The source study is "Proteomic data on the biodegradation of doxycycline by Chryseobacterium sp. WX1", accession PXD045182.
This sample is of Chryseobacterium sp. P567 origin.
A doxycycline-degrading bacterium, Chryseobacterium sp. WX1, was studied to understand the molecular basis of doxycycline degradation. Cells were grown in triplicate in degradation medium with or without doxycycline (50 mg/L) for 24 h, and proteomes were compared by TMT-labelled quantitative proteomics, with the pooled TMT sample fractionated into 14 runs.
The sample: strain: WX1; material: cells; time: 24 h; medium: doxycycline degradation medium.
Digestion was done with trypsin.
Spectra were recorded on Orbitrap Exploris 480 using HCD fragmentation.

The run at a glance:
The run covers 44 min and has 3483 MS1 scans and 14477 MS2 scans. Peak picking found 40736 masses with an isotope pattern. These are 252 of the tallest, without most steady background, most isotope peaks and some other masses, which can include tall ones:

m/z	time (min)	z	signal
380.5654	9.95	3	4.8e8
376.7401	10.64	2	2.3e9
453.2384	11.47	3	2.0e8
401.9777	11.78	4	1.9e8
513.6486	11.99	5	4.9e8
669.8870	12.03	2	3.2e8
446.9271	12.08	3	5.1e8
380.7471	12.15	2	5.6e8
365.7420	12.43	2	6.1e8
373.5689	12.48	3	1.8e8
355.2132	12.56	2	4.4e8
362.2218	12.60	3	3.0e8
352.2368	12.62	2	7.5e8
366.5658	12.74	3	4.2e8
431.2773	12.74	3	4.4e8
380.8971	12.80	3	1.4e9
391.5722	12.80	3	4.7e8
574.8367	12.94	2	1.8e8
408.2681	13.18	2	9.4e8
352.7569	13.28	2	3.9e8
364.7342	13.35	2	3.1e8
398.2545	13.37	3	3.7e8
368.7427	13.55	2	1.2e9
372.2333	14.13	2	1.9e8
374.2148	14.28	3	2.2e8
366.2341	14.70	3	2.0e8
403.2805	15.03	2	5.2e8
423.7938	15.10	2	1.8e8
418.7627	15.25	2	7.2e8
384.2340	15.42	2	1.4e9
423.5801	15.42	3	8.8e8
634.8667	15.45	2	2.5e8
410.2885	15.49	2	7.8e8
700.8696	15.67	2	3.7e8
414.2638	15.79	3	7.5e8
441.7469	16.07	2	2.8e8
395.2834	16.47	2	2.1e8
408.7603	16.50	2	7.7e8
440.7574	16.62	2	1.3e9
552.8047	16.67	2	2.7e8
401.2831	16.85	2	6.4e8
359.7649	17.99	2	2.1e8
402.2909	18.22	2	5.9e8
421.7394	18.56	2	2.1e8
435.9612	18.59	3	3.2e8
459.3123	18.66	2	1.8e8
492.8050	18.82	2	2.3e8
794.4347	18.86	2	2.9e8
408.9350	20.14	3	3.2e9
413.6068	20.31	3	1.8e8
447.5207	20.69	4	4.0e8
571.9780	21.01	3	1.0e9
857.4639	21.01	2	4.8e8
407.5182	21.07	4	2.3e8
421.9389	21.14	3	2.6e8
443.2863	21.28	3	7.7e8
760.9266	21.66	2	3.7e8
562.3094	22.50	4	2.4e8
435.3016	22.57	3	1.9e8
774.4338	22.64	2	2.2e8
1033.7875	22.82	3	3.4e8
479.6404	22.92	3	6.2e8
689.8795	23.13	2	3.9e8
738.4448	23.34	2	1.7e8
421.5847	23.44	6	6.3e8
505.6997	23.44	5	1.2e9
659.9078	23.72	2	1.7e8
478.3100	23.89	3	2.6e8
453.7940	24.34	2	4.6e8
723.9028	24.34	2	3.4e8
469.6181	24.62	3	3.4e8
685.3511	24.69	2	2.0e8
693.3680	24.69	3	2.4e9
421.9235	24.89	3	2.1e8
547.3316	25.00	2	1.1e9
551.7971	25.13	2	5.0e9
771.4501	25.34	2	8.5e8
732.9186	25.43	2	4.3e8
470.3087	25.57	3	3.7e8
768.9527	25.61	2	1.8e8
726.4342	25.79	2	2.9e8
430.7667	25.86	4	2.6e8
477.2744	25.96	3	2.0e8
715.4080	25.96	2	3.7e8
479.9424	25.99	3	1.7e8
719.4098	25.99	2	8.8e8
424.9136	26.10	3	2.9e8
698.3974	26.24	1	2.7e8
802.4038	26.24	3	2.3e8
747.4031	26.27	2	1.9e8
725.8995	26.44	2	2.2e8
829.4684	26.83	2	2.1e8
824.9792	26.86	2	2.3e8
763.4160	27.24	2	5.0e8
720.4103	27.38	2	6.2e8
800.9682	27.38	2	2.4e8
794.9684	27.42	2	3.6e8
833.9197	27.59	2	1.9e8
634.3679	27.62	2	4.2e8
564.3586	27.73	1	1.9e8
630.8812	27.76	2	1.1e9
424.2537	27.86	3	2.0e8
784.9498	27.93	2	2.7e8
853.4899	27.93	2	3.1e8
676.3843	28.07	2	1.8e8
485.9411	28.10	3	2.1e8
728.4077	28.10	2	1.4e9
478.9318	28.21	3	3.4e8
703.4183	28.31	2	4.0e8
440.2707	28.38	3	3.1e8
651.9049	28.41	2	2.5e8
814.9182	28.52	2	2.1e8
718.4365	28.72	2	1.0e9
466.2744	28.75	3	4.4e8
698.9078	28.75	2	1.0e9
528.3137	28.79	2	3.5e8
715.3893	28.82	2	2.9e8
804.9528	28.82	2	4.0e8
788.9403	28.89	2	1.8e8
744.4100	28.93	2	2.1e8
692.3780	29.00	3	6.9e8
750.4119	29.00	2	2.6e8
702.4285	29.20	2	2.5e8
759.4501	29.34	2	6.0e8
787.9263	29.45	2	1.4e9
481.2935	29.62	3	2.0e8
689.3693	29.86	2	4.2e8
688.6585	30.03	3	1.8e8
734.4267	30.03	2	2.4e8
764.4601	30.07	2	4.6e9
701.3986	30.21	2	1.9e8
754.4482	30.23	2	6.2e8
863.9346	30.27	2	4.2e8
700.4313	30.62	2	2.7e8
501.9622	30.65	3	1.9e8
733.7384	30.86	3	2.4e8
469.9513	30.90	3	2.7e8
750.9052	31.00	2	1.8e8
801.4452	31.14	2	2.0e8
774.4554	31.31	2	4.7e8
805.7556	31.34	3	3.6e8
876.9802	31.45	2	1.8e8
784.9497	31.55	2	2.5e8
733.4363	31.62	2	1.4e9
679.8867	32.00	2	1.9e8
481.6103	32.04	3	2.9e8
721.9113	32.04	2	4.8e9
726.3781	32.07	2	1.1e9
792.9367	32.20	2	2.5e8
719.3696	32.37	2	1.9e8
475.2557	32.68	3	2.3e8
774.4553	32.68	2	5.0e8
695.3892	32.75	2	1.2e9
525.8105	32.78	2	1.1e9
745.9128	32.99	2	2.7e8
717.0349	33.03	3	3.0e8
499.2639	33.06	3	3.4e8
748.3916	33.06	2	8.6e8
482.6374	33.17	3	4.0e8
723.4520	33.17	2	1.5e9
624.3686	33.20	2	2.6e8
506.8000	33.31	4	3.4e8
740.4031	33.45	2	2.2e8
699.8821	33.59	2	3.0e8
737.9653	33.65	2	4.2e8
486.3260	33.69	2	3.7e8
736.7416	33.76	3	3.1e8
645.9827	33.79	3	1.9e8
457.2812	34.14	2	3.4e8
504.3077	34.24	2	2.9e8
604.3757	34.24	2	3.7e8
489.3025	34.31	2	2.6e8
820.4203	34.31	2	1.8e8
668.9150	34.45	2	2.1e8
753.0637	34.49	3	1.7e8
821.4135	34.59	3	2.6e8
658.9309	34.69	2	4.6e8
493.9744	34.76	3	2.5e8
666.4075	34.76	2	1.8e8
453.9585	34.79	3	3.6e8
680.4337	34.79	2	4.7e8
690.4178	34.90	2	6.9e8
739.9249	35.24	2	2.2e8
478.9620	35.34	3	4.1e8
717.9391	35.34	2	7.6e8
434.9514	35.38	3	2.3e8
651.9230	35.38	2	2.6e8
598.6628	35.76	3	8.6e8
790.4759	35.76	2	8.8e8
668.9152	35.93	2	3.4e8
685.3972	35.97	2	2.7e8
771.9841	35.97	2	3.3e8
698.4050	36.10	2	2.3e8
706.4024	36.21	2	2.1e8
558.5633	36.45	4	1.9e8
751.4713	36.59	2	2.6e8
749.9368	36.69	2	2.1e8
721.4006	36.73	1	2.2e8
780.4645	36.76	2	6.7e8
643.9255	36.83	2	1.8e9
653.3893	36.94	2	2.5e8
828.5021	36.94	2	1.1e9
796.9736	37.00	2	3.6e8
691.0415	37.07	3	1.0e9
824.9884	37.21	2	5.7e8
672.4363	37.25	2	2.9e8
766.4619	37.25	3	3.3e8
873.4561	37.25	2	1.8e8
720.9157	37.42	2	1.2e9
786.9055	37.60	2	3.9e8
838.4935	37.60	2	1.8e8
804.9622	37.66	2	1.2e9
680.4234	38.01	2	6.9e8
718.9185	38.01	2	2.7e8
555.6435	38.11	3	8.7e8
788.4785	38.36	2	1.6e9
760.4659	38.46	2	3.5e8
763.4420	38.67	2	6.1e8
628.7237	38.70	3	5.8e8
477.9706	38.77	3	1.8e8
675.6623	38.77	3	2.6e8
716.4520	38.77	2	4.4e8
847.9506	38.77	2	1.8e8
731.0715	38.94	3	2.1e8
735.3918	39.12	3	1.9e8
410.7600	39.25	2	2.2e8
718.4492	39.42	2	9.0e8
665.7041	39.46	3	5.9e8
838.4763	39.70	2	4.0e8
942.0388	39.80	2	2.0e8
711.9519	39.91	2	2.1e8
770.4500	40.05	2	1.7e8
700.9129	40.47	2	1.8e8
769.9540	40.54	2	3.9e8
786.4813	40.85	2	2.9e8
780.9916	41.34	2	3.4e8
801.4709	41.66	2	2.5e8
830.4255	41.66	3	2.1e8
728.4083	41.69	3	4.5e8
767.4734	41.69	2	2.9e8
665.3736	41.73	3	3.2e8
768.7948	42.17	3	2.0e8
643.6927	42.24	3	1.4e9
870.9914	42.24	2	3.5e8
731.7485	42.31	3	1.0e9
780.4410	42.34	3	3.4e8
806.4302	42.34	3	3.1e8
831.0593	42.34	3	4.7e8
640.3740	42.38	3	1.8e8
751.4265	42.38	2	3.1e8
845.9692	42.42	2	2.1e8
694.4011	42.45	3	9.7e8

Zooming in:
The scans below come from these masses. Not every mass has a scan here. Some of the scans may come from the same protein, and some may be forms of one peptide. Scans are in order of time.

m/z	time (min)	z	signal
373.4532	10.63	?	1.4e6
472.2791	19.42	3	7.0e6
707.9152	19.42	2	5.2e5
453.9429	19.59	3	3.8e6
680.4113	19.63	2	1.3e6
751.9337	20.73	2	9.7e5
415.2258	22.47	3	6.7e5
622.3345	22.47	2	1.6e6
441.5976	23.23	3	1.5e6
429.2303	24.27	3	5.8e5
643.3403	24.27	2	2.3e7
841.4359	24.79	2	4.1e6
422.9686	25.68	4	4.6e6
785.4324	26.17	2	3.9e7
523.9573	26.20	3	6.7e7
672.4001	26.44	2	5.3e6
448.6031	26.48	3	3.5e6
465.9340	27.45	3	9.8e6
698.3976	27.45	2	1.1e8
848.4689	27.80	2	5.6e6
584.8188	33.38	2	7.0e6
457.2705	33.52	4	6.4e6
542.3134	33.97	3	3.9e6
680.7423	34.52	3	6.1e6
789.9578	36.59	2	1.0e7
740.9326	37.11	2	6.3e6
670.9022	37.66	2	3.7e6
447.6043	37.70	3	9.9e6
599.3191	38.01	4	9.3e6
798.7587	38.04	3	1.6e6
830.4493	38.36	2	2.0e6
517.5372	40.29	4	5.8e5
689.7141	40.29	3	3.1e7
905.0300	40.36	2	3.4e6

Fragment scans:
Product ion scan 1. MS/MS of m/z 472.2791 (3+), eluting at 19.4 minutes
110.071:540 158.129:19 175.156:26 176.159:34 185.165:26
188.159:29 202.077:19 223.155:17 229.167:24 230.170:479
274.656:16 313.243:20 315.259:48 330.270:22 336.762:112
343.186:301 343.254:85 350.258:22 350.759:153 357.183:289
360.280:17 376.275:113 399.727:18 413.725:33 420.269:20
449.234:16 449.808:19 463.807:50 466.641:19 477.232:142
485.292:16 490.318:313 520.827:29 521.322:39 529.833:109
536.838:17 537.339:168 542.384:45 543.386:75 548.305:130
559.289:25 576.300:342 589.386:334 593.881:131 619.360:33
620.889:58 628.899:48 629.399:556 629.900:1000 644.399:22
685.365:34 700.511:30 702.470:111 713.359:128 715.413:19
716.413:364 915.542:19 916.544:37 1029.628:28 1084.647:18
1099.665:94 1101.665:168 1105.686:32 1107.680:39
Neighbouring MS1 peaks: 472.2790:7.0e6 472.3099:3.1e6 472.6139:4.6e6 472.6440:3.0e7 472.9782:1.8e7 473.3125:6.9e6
Putative peptide: (tmt)-SC(cam)VHIVNK(tmt)
Assignment confidence: 99%
Interpreted peaks:
imm. H 110.071
whole tag 230.170
b4^2 357.183
y1 376.275
b5^2 413.725
y5^2 420.269
a2 449.234
b2 477.232
y2 490.318
a3 548.305
b3 576.300
y3 589.386
a4 685.365
y4 702.470
b4 713.359

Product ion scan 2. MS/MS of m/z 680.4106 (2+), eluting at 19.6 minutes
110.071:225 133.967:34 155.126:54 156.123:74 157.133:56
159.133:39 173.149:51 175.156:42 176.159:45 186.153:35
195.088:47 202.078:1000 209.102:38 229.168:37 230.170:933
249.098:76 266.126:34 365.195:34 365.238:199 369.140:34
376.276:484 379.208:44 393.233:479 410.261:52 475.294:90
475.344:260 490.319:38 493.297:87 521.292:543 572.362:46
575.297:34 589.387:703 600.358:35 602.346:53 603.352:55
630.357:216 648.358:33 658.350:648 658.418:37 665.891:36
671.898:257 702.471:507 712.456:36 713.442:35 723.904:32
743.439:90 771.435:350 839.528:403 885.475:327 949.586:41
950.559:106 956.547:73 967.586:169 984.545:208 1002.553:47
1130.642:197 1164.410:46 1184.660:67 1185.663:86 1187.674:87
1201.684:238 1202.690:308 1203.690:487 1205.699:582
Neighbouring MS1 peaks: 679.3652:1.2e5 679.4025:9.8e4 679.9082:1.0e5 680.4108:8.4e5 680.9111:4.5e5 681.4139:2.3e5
Putative peptide: (tmt)-YQHINVK(tmt)
Assignment confidence: 99%
Interpreted peaks:
imm. H 110.071
whole tag 230.170
internal-QH 266.126
internal-HIN 365.195
a1 365.238
y1 376.276
internal-QHI 379.208
b1 393.233
y2 475.344
a2 493.297
b2 521.292
y3-NH3 572.362
y3 589.387
a3 630.357
b3 658.350
p-NH3^2 671.898
y4 702.471
a4 743.439
b4 771.435
y5 839.528
b5 885.475
y6-NH3 950.559
a6 956.547
y6 967.586
b6 984.545

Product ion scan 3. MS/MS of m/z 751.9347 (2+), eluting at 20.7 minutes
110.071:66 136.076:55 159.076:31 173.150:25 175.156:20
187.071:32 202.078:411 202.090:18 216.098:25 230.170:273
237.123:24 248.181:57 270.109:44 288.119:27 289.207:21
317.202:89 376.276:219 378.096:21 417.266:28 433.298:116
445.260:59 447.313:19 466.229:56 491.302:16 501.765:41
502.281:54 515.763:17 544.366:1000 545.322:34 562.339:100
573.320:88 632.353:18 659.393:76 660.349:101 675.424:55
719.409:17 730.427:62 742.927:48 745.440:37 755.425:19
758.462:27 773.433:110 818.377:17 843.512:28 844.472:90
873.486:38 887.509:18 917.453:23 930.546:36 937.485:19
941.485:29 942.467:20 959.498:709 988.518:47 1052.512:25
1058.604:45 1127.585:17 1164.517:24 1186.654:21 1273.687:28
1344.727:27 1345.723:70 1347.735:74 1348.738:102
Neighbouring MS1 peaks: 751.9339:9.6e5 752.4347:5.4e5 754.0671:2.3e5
Putative peptide: (tmt)-SQGASLADPAK(tmt)
Assignment confidence: 99%
Interpreted peaks:
internal-AS 159.076
internal-AD 187.071
internal-GAS 216.098
whole tag 230.170
a1 289.207
b1 317.202
y1 376.276
a2 417.266
b2 445.260
y2 447.313
b3 502.281
y3 544.366
a4 545.322
b4 573.320
a5 632.353
y4 659.393
b5 660.349
y5 730.427
p-H2O^2 742.927
a6 745.440
b6-H2O 755.425
b6 773.433
y6 843.512
b7 844.472
y7 930.546
b8-H2O 941.485
b8-NH3 942.467
b8 959.498
y9 1058.604
b10 1127.585
y10 1186.654

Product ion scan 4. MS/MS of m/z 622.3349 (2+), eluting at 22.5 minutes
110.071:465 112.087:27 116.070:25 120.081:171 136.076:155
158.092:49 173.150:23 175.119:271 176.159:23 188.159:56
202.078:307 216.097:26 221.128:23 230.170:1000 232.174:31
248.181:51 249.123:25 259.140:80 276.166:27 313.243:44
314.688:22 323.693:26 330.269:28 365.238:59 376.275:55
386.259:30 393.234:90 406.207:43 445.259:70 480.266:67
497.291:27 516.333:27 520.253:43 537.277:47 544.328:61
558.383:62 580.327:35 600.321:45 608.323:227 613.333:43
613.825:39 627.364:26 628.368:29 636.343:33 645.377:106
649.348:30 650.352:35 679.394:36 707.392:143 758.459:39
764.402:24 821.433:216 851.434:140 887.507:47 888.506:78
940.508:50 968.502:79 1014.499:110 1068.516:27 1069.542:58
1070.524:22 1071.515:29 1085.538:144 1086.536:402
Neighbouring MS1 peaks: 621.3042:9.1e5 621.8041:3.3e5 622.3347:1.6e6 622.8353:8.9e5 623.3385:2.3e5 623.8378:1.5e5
Putative peptide: (tmt)-YSQVNFTR
Assignment confidence: 99%
Interpreted peaks:
imm. R-NH3 112.087
imm. F 120.081
imm. Y 136.076
y1-NH3 158.092
y1 175.119
whole tag 230.170
y2-NH3 259.140
y2 276.166
a1 365.238
b1 393.234
y3-NH3 406.207
b2 480.266
y4-NH3 520.253
y4 537.277
a3 580.327
b3 608.323
p-H2O^2 613.333
p-NH3^2 613.825
y5 636.343
a4 679.394
b4 707.392
y6 764.402
b5 821.433
y7 851.434
a6 940.508
b6 968.502
b7 1069.542

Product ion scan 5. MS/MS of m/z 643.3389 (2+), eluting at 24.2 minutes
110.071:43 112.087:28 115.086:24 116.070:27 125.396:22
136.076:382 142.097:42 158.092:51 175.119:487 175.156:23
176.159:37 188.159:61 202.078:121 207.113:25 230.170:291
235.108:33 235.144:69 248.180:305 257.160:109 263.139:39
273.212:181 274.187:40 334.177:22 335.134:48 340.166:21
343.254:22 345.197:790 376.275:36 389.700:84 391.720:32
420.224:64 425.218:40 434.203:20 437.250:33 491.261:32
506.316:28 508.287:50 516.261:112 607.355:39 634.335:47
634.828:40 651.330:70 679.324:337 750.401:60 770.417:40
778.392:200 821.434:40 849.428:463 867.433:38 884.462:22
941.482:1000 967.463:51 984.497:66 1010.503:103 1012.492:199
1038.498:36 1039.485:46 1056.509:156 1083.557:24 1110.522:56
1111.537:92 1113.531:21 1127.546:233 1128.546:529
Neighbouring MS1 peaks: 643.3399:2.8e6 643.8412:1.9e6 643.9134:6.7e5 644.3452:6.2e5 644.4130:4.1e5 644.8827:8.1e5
Putative peptide: (tmt)-N(deam)GNYVAYVR
Assignment confidence: 99%
Interpreted peaks:
imm. R-NH3 112.087
imm. Y 136.076
y1-NH3 158.092
y1 175.119
internal-AY-CO 207.113
whole tag 230.170
internal-AY 235.108
internal-YV-CO 235.144
y2-NH3 257.160
internal-YV 263.139
y2 274.187
internal-YVA 334.177
internal-GNY 335.134
b1 345.197
y3-NH3 420.224
internal-GNYV 434.203
y3 437.250
y4-NH3 491.261
y4 508.287
b3 516.261
y5 607.355
p-H2O^2 634.335
p-NH3^2 634.828
a4 651.330
b4 679.324
a5 750.401
y6 770.417
b5 778.392
a6 821.434
b6 849.428
y7-NH3 867.433
y7 884.462
y8 941.482
a7 984.497
b7 1012.492

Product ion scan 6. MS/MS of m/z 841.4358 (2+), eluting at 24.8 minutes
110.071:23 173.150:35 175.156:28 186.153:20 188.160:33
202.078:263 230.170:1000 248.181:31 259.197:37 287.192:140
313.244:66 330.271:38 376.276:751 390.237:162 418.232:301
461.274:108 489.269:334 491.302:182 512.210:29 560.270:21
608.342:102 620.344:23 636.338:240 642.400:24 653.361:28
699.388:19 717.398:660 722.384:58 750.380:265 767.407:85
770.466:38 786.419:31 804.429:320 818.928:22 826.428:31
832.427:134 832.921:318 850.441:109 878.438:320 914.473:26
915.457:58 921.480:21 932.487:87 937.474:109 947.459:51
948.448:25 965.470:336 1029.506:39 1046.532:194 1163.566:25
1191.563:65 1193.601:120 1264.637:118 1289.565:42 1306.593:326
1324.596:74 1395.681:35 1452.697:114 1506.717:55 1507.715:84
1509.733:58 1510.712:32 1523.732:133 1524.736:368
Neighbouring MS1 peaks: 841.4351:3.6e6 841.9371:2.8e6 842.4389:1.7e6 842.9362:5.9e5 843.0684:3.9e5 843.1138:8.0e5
Putative peptide: (tmt)-GMAFNQSPEDK(tmt)
Assignment confidence: 99%
Interpreted peaks:
whole tag 230.170
a1 259.197
b1 287.192
y1 376.276
a2 390.237
b2 418.232
a3 461.274
b3 489.269
y2 491.302
a4 608.342
y3 620.344
b4 636.338
y4-H2O 699.388
y4 717.398
a5 722.384
b5 750.380
y5-H2O 786.419
y5 804.429
p-H2O^2 832.427
p-NH3^2 832.921
a6 850.441
b6 878.438
y6-H2O 914.473
y6-NH3 915.457
y6 932.487
a7 937.474
b7-H2O 947.459
b7-NH3 948.448
b7 965.470
y7-NH3 1029.506
y7 1046.532
a9 1163.566
b9 1191.563
y8 1193.601
y9 1264.637
b10-NH3 1289.565
b10 1306.593
y10 1395.681

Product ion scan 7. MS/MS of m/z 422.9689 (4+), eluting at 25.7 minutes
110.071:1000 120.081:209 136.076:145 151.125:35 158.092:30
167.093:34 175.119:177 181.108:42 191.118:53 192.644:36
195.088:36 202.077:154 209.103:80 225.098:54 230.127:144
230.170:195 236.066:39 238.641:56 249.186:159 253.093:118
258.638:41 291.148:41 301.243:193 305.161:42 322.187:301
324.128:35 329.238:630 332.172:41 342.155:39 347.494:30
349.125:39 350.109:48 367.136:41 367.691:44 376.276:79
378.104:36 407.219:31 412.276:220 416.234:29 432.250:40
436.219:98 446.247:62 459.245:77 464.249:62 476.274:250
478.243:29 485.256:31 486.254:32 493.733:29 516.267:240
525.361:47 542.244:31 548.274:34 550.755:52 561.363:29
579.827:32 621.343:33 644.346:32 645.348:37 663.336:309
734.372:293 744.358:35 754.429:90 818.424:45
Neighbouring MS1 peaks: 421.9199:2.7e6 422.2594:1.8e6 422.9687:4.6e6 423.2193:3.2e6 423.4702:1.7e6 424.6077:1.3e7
Putative peptide: (tmt)-VM(ox)INDHAFGHFR
Assignment confidence: 99%
Interpreted peaks:
imm. H 110.071
imm. F 120.081
y1-NH3 158.092
internal-GH-CO 167.093
y1 175.119
internal-HA-CO 181.108
internal-GH 195.088
internal-HA 209.103
internal-DH-CO 225.098
y3^2 230.127
whole tag 230.170
internal-DH 253.093
y4^2 258.638
y7^3 291.148
a1 301.243
y2-NH3 305.161
y2 322.187
internal-DHA 324.128
b1 329.238
y5^2 332.172
internal-FGH 342.155
internal-NDH 367.136
y6^2 367.691
b2-CH4SO 412.276
y7^2 436.219
y3 459.245
b2 476.274
b6^2 478.243
y8^2 493.733
y4 516.267
b3-CH4SO 525.361
y9-NH3^2 542.244
y9^2 550.755
a3 561.363
y5 663.336
y6 734.372
b5-CH4SO 754.429
b5 818.424

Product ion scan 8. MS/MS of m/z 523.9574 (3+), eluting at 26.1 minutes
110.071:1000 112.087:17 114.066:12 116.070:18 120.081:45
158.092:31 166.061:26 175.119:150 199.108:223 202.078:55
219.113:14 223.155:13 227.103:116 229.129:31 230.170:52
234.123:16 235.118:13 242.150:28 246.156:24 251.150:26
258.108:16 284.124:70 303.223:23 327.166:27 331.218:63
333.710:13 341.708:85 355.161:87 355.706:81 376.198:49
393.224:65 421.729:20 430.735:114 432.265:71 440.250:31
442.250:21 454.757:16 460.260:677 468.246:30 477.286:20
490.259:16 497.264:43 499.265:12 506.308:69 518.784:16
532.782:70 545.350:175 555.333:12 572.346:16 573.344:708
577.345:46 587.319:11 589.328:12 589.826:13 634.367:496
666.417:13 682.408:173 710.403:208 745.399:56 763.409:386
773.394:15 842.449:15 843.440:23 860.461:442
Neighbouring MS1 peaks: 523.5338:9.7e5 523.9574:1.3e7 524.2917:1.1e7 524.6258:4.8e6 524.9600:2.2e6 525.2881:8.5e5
Putative peptide: (tmt)-TELHPEGAIFAR
Assignment confidence: 99%
Interpreted peaks:
imm. H 110.071
imm. R-NH3 112.087
imm. F 120.081
y1-NH3 158.092
y1 175.119
internal-PE-CO 199.108
internal-FA 219.113
internal-LH-CO 223.155
internal-PE 227.103
y2-NH3 229.129
whole tag 230.170
internal-HP 235.118
internal-GAI 242.150
y2 246.156
internal-LH 251.150
internal-EGA 258.108
internal-PEG 284.124
a1 303.223
b1 331.218
internal-PEGA 355.161
b4^2 355.706
y3-NH3 376.198
y3 393.224
y8-H2O^2 421.729
y8^2 430.735
a2 432.265
b2-H2O 442.250
b2 460.260
internal-PEGAI 468.246
y9-H2O^2 490.259
b7^2 497.264
y9^2 499.265
y4 506.308
b8^2 532.782
a3 545.350
b3-H2O 555.333
b3 573.344
y5 577.345
b9^2 589.328
b9^2 iso1 589.826
y6 634.367
a4 682.408
b4 710.403
y7-H2O 745.399
y7 763.409
y8-H2O 842.449
y8-NH3 843.440
y8 860.461

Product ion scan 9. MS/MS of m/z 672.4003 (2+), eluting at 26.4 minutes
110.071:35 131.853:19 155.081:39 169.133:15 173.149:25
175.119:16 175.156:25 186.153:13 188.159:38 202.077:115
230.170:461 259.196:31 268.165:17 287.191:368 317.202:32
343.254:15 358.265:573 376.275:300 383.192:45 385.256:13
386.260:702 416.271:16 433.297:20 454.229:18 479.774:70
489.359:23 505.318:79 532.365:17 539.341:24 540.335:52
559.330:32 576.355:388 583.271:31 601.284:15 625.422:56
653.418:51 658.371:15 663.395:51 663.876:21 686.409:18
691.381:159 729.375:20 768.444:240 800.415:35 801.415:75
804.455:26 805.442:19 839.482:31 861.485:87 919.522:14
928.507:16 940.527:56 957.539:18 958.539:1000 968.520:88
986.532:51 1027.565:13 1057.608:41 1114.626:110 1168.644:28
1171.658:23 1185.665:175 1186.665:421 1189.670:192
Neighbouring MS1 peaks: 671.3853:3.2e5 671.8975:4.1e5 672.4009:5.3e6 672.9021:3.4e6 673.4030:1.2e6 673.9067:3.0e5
Putative peptide: (tmt)-GVPGIDAEK(tmt)
Assignment confidence: 99%
Interpreted peaks:
internal-PG 155.081
whole tag 230.170
a1 259.196
internal-PGI 268.165
b1 287.191
a2 358.265
y1 376.275
internal-PGID 383.192
b2 386.260
internal-PGIDA 454.229
y7^2 479.774
y2 505.318
b4 540.335
y3-NH3 559.330
y3 576.355
internal-PGIDAE 583.271
a5 625.422
b5 653.418
p-H2O^2 663.395
y4 691.381
b6 768.444
b7 839.482
y6 861.485
y7-H2O 940.527
y7 958.539
b8 968.520
y8 1057.608

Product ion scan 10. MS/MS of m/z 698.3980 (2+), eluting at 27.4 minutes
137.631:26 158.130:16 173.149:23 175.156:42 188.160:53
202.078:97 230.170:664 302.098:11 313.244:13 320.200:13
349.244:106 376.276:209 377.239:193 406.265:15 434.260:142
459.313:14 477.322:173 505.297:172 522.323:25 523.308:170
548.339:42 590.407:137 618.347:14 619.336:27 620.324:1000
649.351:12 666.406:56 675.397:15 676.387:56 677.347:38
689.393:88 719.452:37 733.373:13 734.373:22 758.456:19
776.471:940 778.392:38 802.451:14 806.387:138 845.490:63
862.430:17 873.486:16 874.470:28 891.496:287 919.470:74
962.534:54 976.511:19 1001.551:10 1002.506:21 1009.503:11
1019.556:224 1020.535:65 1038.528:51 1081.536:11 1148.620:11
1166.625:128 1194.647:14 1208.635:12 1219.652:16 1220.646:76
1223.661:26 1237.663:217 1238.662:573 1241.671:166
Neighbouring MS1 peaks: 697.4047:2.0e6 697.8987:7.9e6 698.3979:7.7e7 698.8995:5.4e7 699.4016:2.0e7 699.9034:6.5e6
Putative peptide: (tmt)-FGAN(deam)GEITK(tmt)
Assignment confidence: 99%
Interpreted peaks:
whole tag 230.170
internal-N(deam)GE 302.098
a1 349.244
y1 376.276
b1 377.239
a2 406.265
b2 434.260
y2-H2O 459.313
y2 477.322
b3 505.297
y3 590.407
b4 620.324
a5 649.351
b5 677.347
p-H2O^2 689.393
y4 719.452
y5-H2O 758.456
y5 776.471
a6 778.392
b6 806.387
y6-H2O 873.486
y6-NH3 874.470
y6 891.496
b7 919.470
y7 962.534
y8-H2O 1001.551
b8-H2O 1002.506
y8 1019.556

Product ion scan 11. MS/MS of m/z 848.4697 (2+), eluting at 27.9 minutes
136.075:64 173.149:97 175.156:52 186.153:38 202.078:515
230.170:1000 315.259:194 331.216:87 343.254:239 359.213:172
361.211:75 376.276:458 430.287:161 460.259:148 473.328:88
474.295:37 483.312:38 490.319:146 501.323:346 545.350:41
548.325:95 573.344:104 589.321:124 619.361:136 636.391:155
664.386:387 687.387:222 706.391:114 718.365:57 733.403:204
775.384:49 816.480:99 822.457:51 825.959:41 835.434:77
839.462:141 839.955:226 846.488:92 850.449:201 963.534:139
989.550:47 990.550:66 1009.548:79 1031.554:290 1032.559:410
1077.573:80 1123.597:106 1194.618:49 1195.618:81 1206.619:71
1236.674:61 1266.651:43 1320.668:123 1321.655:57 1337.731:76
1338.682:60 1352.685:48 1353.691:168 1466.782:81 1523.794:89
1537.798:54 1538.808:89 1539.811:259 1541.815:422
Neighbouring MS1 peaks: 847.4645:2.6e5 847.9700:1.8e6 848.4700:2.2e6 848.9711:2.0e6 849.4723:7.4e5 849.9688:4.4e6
Putative peptide: (tmt)-ETLNYINENK(tmt)
Assignment confidence: 99%
Interpreted peaks:
imm. Y 136.075
whole tag 230.170
a1 331.216
b1 359.213
y1 376.276
b2 460.259
y2 490.319
a3 545.350
b3 573.344
y3 619.361
b4 687.387
y4 733.403
a5 822.457
p-H2O^2 839.462
p-NH3^2 839.955
y5 846.488
b5 850.449
b6 963.534
y6 1009.548
b7 1077.573
y7 1123.597
b8 1206.619
y8 1236.674
b9 1320.668
y9 1337.731

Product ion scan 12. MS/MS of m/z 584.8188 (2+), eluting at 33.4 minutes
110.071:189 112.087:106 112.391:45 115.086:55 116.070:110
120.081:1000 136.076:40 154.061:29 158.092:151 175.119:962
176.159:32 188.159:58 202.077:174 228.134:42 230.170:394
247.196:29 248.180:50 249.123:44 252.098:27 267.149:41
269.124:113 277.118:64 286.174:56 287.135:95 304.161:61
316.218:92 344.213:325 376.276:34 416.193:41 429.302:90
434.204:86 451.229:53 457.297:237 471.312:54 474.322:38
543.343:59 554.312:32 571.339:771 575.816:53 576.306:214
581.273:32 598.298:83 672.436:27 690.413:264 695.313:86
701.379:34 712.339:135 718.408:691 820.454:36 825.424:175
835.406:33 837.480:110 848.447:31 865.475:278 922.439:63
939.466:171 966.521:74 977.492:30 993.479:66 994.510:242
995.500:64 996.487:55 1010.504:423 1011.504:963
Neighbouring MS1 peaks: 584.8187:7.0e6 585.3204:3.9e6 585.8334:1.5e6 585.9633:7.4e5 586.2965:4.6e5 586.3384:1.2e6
Putative peptide: (tmt)-NLNFFER
Assignment confidence: 99%
Interpreted peaks:
imm. R-NH3 112.087
imm. F 120.081
y1-NH3 158.092
y1 175.119
internal-LN 228.134
whole tag 230.170
internal-FE-CO 249.123
internal-FE 277.118
y2-NH3 287.135
y2 304.161
a1 316.218
b1 344.213
a2 429.302
y3-NH3 434.204
y3 451.229
b2 457.297
a3 543.343
b3-NH3 554.312
b3 571.339
p-H2O^2 575.816
p-NH3^2 576.306
y4-NH3 581.273
y4 598.298
a4 690.413
y5-NH3 695.313
b4-NH3 701.379
y5 712.339
b4 718.408
y6 825.424
a5 837.480
b5-NH3 848.447
b5 865.475
a6 966.521
b6-NH3 977.492
b6 994.510

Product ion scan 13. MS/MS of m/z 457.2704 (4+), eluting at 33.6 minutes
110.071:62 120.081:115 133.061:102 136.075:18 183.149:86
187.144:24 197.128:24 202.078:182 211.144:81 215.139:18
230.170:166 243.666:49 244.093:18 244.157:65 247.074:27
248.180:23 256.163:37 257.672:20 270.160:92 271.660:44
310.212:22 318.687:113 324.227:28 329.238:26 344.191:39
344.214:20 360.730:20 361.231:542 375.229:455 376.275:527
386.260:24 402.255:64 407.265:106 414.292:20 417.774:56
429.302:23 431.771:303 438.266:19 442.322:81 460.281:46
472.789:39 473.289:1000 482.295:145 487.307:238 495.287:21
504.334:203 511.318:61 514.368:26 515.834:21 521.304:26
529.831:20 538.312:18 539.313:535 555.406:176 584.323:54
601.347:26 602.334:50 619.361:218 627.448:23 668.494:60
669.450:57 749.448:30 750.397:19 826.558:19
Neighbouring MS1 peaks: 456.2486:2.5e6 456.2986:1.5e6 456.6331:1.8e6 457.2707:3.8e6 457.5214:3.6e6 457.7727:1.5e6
Putative peptide: (tmt)-ATHPLLTIMDQK(tmt)
Assignment confidence: 99%
Interpreted peaks:
imm. H 110.071
internal-PL-CO 183.149
internal-LT-CO 187.144
internal-LT-H2O 197.128
internal-PL 211.144
internal-LT 215.139
whole tag 230.170
internal-DQ 244.093
y2-NH3^2 244.157
internal-MD 247.074
b3^2 270.160
b4^2 318.687
internal-PLL 324.227
b5^2 375.229
y1 376.275
b2 402.255
b6^2 431.771
b7-H2O^2 473.289
b7^2 482.295
y2-NH3 487.307
y2 504.334
a3 511.318
b3-H2O 521.304
b8-H2O^2 529.831
b3 539.313
y3-H2O 601.347
y3-NH3 602.334
y3 619.361
b5 749.448
y4 750.397

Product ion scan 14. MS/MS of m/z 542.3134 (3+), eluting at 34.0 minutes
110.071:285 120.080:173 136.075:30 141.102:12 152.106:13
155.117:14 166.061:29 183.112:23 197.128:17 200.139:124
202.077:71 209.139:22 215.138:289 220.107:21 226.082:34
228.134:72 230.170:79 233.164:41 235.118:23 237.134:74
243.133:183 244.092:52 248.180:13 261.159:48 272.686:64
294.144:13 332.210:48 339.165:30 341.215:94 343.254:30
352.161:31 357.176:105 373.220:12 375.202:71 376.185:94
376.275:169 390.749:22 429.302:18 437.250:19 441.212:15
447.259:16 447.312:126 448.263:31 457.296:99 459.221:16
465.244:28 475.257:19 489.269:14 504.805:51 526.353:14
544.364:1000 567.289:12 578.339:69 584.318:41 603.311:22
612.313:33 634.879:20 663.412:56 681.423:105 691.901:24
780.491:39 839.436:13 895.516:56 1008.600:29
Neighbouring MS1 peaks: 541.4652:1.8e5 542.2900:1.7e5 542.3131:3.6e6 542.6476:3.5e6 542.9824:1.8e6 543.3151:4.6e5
Putative peptide: LENLFLDVHPAK(tmt)
Assignment confidence: 99%
Interpreted peaks:
imm. H 110.071
imm. F 120.080
internal-NL-CO 200.139
internal-VH-CO 209.139
a2 215.138
internal-EN-H2O 226.082
internal-NL 228.134
whole tag 230.170
internal-LF-CO 233.164
internal-HP 235.118
internal-VH 237.134
b2 243.133
internal-EN 244.092
internal-LF 261.159
y3^2 272.686
b3-H2O 339.165
y4^2 341.215
internal-DVH 352.161
b3 357.176
internal-NLF 375.202
internal-FLD 376.185
y1 376.275
y5^2 390.749
y2-H2O 429.302
y2 447.312
y6^2 448.263
internal-LDVH 465.244
internal-FLDV 475.257
internal-LFLD 489.269
y7^2 504.805
y3-H2O 526.353
y3 544.364
y8^2 578.339
y9^2 634.879
y4-H2O 663.412
y4 681.423
y10^2 691.901
y5 780.491
y6 895.516
y7 1008.600

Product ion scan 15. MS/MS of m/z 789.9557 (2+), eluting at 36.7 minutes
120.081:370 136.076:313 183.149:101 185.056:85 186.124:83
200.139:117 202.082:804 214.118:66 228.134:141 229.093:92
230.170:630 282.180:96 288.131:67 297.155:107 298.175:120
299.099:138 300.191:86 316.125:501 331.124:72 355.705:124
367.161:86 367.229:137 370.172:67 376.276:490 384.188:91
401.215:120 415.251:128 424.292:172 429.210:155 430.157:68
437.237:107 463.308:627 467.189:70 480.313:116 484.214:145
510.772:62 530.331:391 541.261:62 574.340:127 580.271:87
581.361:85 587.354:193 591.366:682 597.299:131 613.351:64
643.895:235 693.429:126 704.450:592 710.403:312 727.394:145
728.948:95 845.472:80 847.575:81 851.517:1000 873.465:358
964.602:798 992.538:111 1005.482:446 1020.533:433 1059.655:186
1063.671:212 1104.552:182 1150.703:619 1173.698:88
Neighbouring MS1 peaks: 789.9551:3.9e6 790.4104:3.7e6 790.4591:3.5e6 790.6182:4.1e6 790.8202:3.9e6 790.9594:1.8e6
Putative peptide: SNNISVIFLQSK(tmt)
Assignment confidence: 99%
Interpreted peaks:
imm. F 120.081
b2-NH3 185.056
internal-NI-CO 200.139
b2 202.082
internal-NI 228.134
internal-NN 229.093
whole tag 230.170
internal-ISV-H2O 282.180
a3 288.131
b3-NH3 299.099
internal-ISV 300.191
b3 316.125
y1 376.276
a4 401.215
b4 429.210
y2 463.308
y3-NH3 574.340
y3 591.366
b6-H2O 597.299
y4 704.450
y5 851.517
y6 964.602
y7 1063.671
y8 1150.703

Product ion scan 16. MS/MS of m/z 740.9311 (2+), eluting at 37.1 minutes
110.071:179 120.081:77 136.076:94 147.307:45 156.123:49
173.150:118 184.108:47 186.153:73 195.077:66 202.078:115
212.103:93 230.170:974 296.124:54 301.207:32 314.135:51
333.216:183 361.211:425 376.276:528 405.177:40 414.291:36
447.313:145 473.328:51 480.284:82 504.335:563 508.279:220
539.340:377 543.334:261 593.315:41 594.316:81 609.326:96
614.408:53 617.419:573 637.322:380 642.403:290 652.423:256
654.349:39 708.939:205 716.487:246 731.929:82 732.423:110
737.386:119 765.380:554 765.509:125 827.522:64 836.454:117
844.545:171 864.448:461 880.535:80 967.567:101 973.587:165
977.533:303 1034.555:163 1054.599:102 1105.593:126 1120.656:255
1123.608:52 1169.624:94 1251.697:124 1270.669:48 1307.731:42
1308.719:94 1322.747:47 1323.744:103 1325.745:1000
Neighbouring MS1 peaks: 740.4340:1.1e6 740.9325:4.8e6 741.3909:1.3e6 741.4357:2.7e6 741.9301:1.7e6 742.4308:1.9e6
Putative peptide: (tmt)-MFEQVLGAK(tmt)
Assignment confidence: 99%
Interpreted peaks:
imm. F 120.081
whole tag 230.170
a1 333.216
b1 361.211
y1 376.276
internal-FEQ 405.177
y2 447.313
a2 480.284
y3 504.335
b2 508.279
a3 609.326
y4 617.419
b3 637.322
y5 716.487
p-H2O^2 731.929
p-NH3^2 732.423
a4 737.386
b4 765.380
y6-NH3 827.522
a5 836.454
y6 844.545
b5 864.448
y7 973.587
b6 977.533
b7 1034.555
b8 1105.593
y8 1120.656

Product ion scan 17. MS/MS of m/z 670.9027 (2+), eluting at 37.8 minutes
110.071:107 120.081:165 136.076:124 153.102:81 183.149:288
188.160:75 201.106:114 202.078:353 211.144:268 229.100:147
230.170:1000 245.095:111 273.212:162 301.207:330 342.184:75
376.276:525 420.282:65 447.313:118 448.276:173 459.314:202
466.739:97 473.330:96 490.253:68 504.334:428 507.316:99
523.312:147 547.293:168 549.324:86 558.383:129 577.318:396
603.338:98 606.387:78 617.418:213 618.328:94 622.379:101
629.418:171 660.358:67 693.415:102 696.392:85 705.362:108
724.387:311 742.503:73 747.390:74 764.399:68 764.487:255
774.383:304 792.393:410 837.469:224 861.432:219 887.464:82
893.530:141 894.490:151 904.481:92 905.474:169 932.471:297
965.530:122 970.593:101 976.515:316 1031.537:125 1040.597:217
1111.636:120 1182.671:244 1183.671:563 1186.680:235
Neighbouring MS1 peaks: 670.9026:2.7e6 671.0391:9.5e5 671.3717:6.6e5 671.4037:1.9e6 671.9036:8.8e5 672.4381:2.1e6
Putative peptide: (tmt)-AFEFLGAK(tmt)
Assignment confidence: 99%
Interpreted peaks:
imm. F 120.081
whole tag 230.170
a1 273.212
b1 301.207
y1 376.276
a2 420.282
y2 447.313
b2 448.276
y3 504.334
a3 549.324
b3 577.318
y4 617.418
a4 696.392
b4 724.387
y5 764.487
b5 837.469
y6 893.530
b6 894.490
b7 965.530
y7 1040.597

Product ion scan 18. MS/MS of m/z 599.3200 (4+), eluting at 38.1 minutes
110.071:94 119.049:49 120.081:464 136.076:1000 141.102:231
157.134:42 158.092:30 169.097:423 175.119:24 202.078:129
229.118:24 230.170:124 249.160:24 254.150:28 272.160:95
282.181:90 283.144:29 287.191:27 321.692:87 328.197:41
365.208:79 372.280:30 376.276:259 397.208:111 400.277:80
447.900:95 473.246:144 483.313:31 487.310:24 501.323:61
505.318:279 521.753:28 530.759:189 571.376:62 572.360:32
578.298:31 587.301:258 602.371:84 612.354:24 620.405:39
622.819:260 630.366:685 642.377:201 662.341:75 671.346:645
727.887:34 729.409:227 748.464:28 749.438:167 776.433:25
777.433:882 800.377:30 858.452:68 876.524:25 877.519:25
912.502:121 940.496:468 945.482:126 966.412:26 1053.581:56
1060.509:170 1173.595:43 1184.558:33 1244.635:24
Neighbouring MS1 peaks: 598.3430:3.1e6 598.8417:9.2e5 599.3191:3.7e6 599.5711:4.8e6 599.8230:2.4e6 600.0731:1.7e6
Putative peptide: (tmt)-GITEFYLPAIDSESHEK(tmt)
Assignment confidence: 99%
Interpreted peaks:
imm. H 110.071
imm. F 120.081
imm. Y 136.076
internal-PA-CO 141.102
internal-PA 169.097
internal-ID 229.118
whole tag 230.170
internal-LPA 282.181
b1 287.191
y3^2 321.692
y4^2 365.208
a2 372.280
y1 376.276
internal-PAID 397.208
b2 400.277
y10^3 447.900
y6^2 473.246
b3-H2O 483.313
y2-H2O 487.310
b3 501.323
y2 505.318
y7-H2O^2 521.753
y7^2 530.759
y8-H2O^2 578.298
y8^2 587.301
a4 602.371
b4-H2O 612.354
y9^2 622.819
b4 630.366
y3 642.377
y10-H2O^2 662.341
y10^2 671.346
y11^2 727.887
y4 729.409
a5 749.438
b5 777.433
y5 858.452
a6 912.502
b6 940.496
y6 945.482
b7 1053.581
y7 1060.509
y8 1173.595
y9 1244.635

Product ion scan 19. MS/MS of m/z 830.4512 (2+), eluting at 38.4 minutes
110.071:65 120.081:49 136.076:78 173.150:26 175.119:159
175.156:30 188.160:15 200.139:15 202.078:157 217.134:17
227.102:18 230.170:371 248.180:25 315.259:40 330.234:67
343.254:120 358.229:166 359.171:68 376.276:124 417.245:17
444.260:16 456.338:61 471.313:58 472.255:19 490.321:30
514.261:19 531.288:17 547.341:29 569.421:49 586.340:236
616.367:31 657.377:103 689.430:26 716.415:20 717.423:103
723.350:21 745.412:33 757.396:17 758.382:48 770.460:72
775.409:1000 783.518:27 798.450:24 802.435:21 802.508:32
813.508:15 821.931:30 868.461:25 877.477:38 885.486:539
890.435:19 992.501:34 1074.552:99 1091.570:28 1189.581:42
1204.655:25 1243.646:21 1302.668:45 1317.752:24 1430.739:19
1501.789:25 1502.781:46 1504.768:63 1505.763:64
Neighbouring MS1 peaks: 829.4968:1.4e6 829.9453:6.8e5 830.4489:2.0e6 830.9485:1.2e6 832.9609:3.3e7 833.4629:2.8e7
Putative peptide: (tmt)-QLDAIDPFNIER
Assignment confidence: 99%
Interpreted peaks:
imm. F 120.081
y1 175.119
whole tag 230.170
a1 330.234
b1 358.229
internal-PFN 359.171
y3 417.245
b2 471.313
internal-PFNI 472.255
y4-NH3 514.261
y4 531.288
b3 586.340
b4 657.377
y6-H2O 757.396
y6-NH3 758.382
b5 770.460
y6 775.409
p-NH3^2 821.931
b6-NH3 868.461
b6 885.486
y7 890.435
y9 1074.552
y10 1189.581
b9 1243.646
y11 1302.668

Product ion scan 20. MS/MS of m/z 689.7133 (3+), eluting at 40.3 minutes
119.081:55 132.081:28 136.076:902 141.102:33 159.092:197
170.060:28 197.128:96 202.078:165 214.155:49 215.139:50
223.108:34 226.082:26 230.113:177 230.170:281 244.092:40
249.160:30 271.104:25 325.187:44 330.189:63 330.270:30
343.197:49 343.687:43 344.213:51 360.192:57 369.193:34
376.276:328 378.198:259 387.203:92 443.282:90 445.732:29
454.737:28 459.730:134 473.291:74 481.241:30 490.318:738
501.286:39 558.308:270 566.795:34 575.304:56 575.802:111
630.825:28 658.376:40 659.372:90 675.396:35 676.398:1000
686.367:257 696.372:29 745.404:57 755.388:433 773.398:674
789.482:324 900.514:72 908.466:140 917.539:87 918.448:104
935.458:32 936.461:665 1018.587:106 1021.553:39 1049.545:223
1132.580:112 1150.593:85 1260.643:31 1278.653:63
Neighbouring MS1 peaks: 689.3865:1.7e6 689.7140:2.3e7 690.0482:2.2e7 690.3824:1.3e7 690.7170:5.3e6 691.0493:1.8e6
Putative peptide: (tmt)-NVDQSYLTQLWNK(tmt)
Assignment confidence: 99%
Interpreted peaks:
imm. Y 136.076
imm. W 159.092
internal-LT-H2O 197.128
internal-LT 215.139
internal-TQ 230.113
whole tag 230.170
internal-DQ 244.092
internal-LTQ-H2O 325.187
y3-NH3^2 330.189
internal-LTQ 343.197
b1 344.213
y1 376.276
b2 443.282
y2-NH3 473.291
y2 490.318
y6-NH3^2 501.286
b3 558.308
a4 658.376
y3-NH3 659.372
y3 676.398
b4 686.367
a5 745.404
b5-H2O 755.388
b5 773.398
y4 789.482
y5-NH3 900.514
a6 908.466
y5 917.539
b6-H2O 918.448
b6 936.461
y6 1018.587
a7 1021.553
b7 1049.545
b8-H2O 1132.580
b8 1150.593
b9-H2O 1260.643
b9 1278.653

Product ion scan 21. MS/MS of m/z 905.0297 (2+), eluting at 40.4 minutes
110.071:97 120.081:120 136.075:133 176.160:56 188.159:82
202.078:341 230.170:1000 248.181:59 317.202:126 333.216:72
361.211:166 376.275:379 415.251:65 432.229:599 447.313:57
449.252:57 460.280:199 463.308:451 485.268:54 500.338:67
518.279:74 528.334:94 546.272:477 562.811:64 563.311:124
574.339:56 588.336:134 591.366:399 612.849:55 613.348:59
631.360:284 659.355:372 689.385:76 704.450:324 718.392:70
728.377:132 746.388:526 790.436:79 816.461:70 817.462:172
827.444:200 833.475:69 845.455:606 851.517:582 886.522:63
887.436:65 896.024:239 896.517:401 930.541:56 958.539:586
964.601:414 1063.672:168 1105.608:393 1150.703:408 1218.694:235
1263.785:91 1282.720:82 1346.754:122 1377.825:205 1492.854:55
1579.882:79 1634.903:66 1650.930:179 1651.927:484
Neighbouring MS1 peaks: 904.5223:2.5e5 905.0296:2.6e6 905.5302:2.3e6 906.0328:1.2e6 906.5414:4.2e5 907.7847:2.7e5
Compared with scan 15, the neutral mass is about 230.15 Da heavier. Recurring here: scan 15's y1, y2, y3, y4, y5, y6, y7 and y8. Shifted by that mass: scan 15's b2 to 432.229, b3 to 546.272, b4 to 659.355.
Putative peptide: (tmt)-SN(deam)NISVIFLQSK(tmt)
Assignment confidence: 98%
Interpreted peaks:
imm. F 120.081
whole tag 230.170
b1 317.202
y1 376.275
b2 432.229
y2 463.308
a3 518.279
b3 546.272
y3-NH3 574.339
y3 591.366
a4 631.360
b4 659.355
y4 704.450
a5 718.392
b5-H2O 728.377
b5 746.388
a6 817.462
b6-H2O 827.444
b6 845.455
y5 851.517
p-H2O^2 896.024
p-NH3^2 896.517
a7 930.541
b7 958.539
y6 964.601
y7 1063.672
b8 1105.608
y8 1150.703
b9 1218.694
y9 1263.785
b10 1346.754
y10 1377.825
y11 1492.854

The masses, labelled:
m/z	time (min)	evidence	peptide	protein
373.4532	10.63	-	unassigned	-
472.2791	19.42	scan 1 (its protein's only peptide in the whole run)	(tmt)-SC(cam)VHIVNK(tmt)	Radical SAM protein (A0A411DS49) (rests on one peptide)
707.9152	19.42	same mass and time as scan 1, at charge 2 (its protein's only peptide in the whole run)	(tmt)-SC(cam)VHIVNK(tmt)	Radical SAM protein (A0A411DS49) (rests on one peptide)
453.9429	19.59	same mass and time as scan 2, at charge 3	(tmt)-YQHINVK(tmt)	TonB-dependent receptor (A0A411DM63)
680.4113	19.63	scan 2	(tmt)-YQHINVK(tmt)	TonB-dependent receptor (A0A411DM63)
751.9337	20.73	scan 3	(tmt)-SQGASLADPAK(tmt)	TonB-dependent receptor (A0A411DM63)
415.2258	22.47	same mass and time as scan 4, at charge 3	(tmt)-YSQVNFTR	HAD family hydrolase (A0AAD0YY06)
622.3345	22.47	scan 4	(tmt)-YSQVNFTR	HAD family hydrolase (A0AAD0YY06)
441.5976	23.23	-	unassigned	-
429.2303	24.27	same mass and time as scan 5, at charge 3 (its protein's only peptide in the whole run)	(tmt)-N(deam)GNYVAYVR	LURP-one-related family protein (A0A411DQ60) (rests on one peptide)
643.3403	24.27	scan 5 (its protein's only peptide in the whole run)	(tmt)-N(deam)GNYVAYVR	LURP-one-related family protein (A0A411DQ60) (rests on one peptide)
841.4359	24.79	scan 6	(tmt)-GMAFNQSPEDK(tmt)	HAD family hydrolase (A0AAD0YY06)
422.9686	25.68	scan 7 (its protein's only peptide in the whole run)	(tmt)-VM(ox)INDHAFGHFR	inorganic diphosphatase (A0A411DTH3) (rests on one peptide)
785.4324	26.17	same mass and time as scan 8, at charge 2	(tmt)-TELHPEGAIFAR	Dipeptidase (A0A411DI90)
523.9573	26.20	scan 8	(tmt)-TELHPEGAIFAR	Dipeptidase (A0A411DI90)
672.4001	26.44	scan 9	(tmt)-GVPGIDAEK(tmt)	Glycoside hydrolase family 92 protein (A0A411DRH7)
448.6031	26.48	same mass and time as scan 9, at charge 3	(tmt)-GVPGIDAEK(tmt)	Glycoside hydrolase family 92 protein (A0A411DRH7)
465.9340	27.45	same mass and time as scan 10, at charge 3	(tmt)-FGAN(deam)GEITK(tmt)	OmpH family outer membrane protein (A0A411DNP3)
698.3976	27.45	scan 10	(tmt)-FGAN(deam)GEITK(tmt)	OmpH family outer membrane protein (A0A411DNP3)
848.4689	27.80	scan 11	(tmt)-ETLNYINENK(tmt)	a variant or close relative of Dipeptidase (A0A411DI90)
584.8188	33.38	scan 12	(tmt)-NLNFFER	Cyanophycinase (A0A411DQF2)
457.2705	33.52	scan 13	(tmt)-ATHPLLTIMDQK(tmt)	Glycoside hydrolase family 92 protein (A0A411DRH7)
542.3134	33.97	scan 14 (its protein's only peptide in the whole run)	LENLFLDVHPAK(tmt)	bshC (rests on one peptide)
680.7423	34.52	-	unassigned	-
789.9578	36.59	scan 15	SNNISVIFLQSK(tmt)	OmpH family outer membrane protein (A0A411DNP3)
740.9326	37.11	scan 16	(tmt)-MFEQVLGAK(tmt)	Dipeptidase (A0A411DI90)
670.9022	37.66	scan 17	(tmt)-AFEFLGAK(tmt)	Cyanophycinase (A0A411DQF2)
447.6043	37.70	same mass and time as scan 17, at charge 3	(tmt)-AFEFLGAK(tmt)	Cyanophycinase (A0A411DQF2)
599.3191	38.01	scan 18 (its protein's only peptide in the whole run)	(tmt)-GITEFYLPAIDSESHEK(tmt)	TatD family deoxyribonuclease (A0A411DQW3) (rests on one peptide)
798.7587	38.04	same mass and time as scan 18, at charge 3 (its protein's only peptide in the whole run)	(tmt)-GITEFYLPAIDSESHEK(tmt)	TatD family deoxyribonuclease (A0A411DQW3) (rests on one peptide)
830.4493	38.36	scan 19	(tmt)-QLDAIDPFNIER	a variant or close relative of TonB-dependent receptor (A0A411DM63)
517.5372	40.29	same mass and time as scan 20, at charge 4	(tmt)-NVDQSYLTQLWNK(tmt)	HAD family hydrolase (A0AAD0YY06)
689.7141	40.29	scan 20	(tmt)-NVDQSYLTQLWNK(tmt)	HAD family hydrolase (A0AAD0YY06)
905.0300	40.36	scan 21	(tmt)-SN(deam)NISVIFLQSK(tmt)	OmpH family outer membrane protein (A0A411DNP3)

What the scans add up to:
- Scans 2, 3 and 19: 3 peptides of TonB-dependent receptor (EU348_09340, A0A411DM63, Chryseobacterium indologenes) or of its close relatives.
- Scans 4, 6 and 20: 3 peptides of HAD family hydrolase (EG352_13680, A0AAD0YY06, Chryseobacterium indologenes). These scans cover residues 114-121, 386-398 and 650-660 of its 792 residues.
- Scans 8, 11 and 16: 3 peptides of Dipeptidase (EU348_02590, A0A411DI90, Chryseobacterium indologenes) or of its close relatives.
- Scans 9 and 13: 2 peptides of Glycoside hydrolase family 92 protein (EU348_17825, A0A411DRH7, Chryseobacterium indologenes). These scans cover residues 363-374 and 423-431 of its 743 residues.
- Scans 10, 15 and 21: 2 peptides of OmpH family outer membrane protein (EU348_12735, A0A411DNP3, Chryseobacterium indologenes). These scans cover residues 105-113 and 146-157 of its 184 residues.
- Scans 12 and 17: 2 peptides of Cyanophycinase (EU348_15955, A0A411DQF2, Chryseobacterium indologenes). These scans cover residues 32-38 and 76-83 of its 296 residues.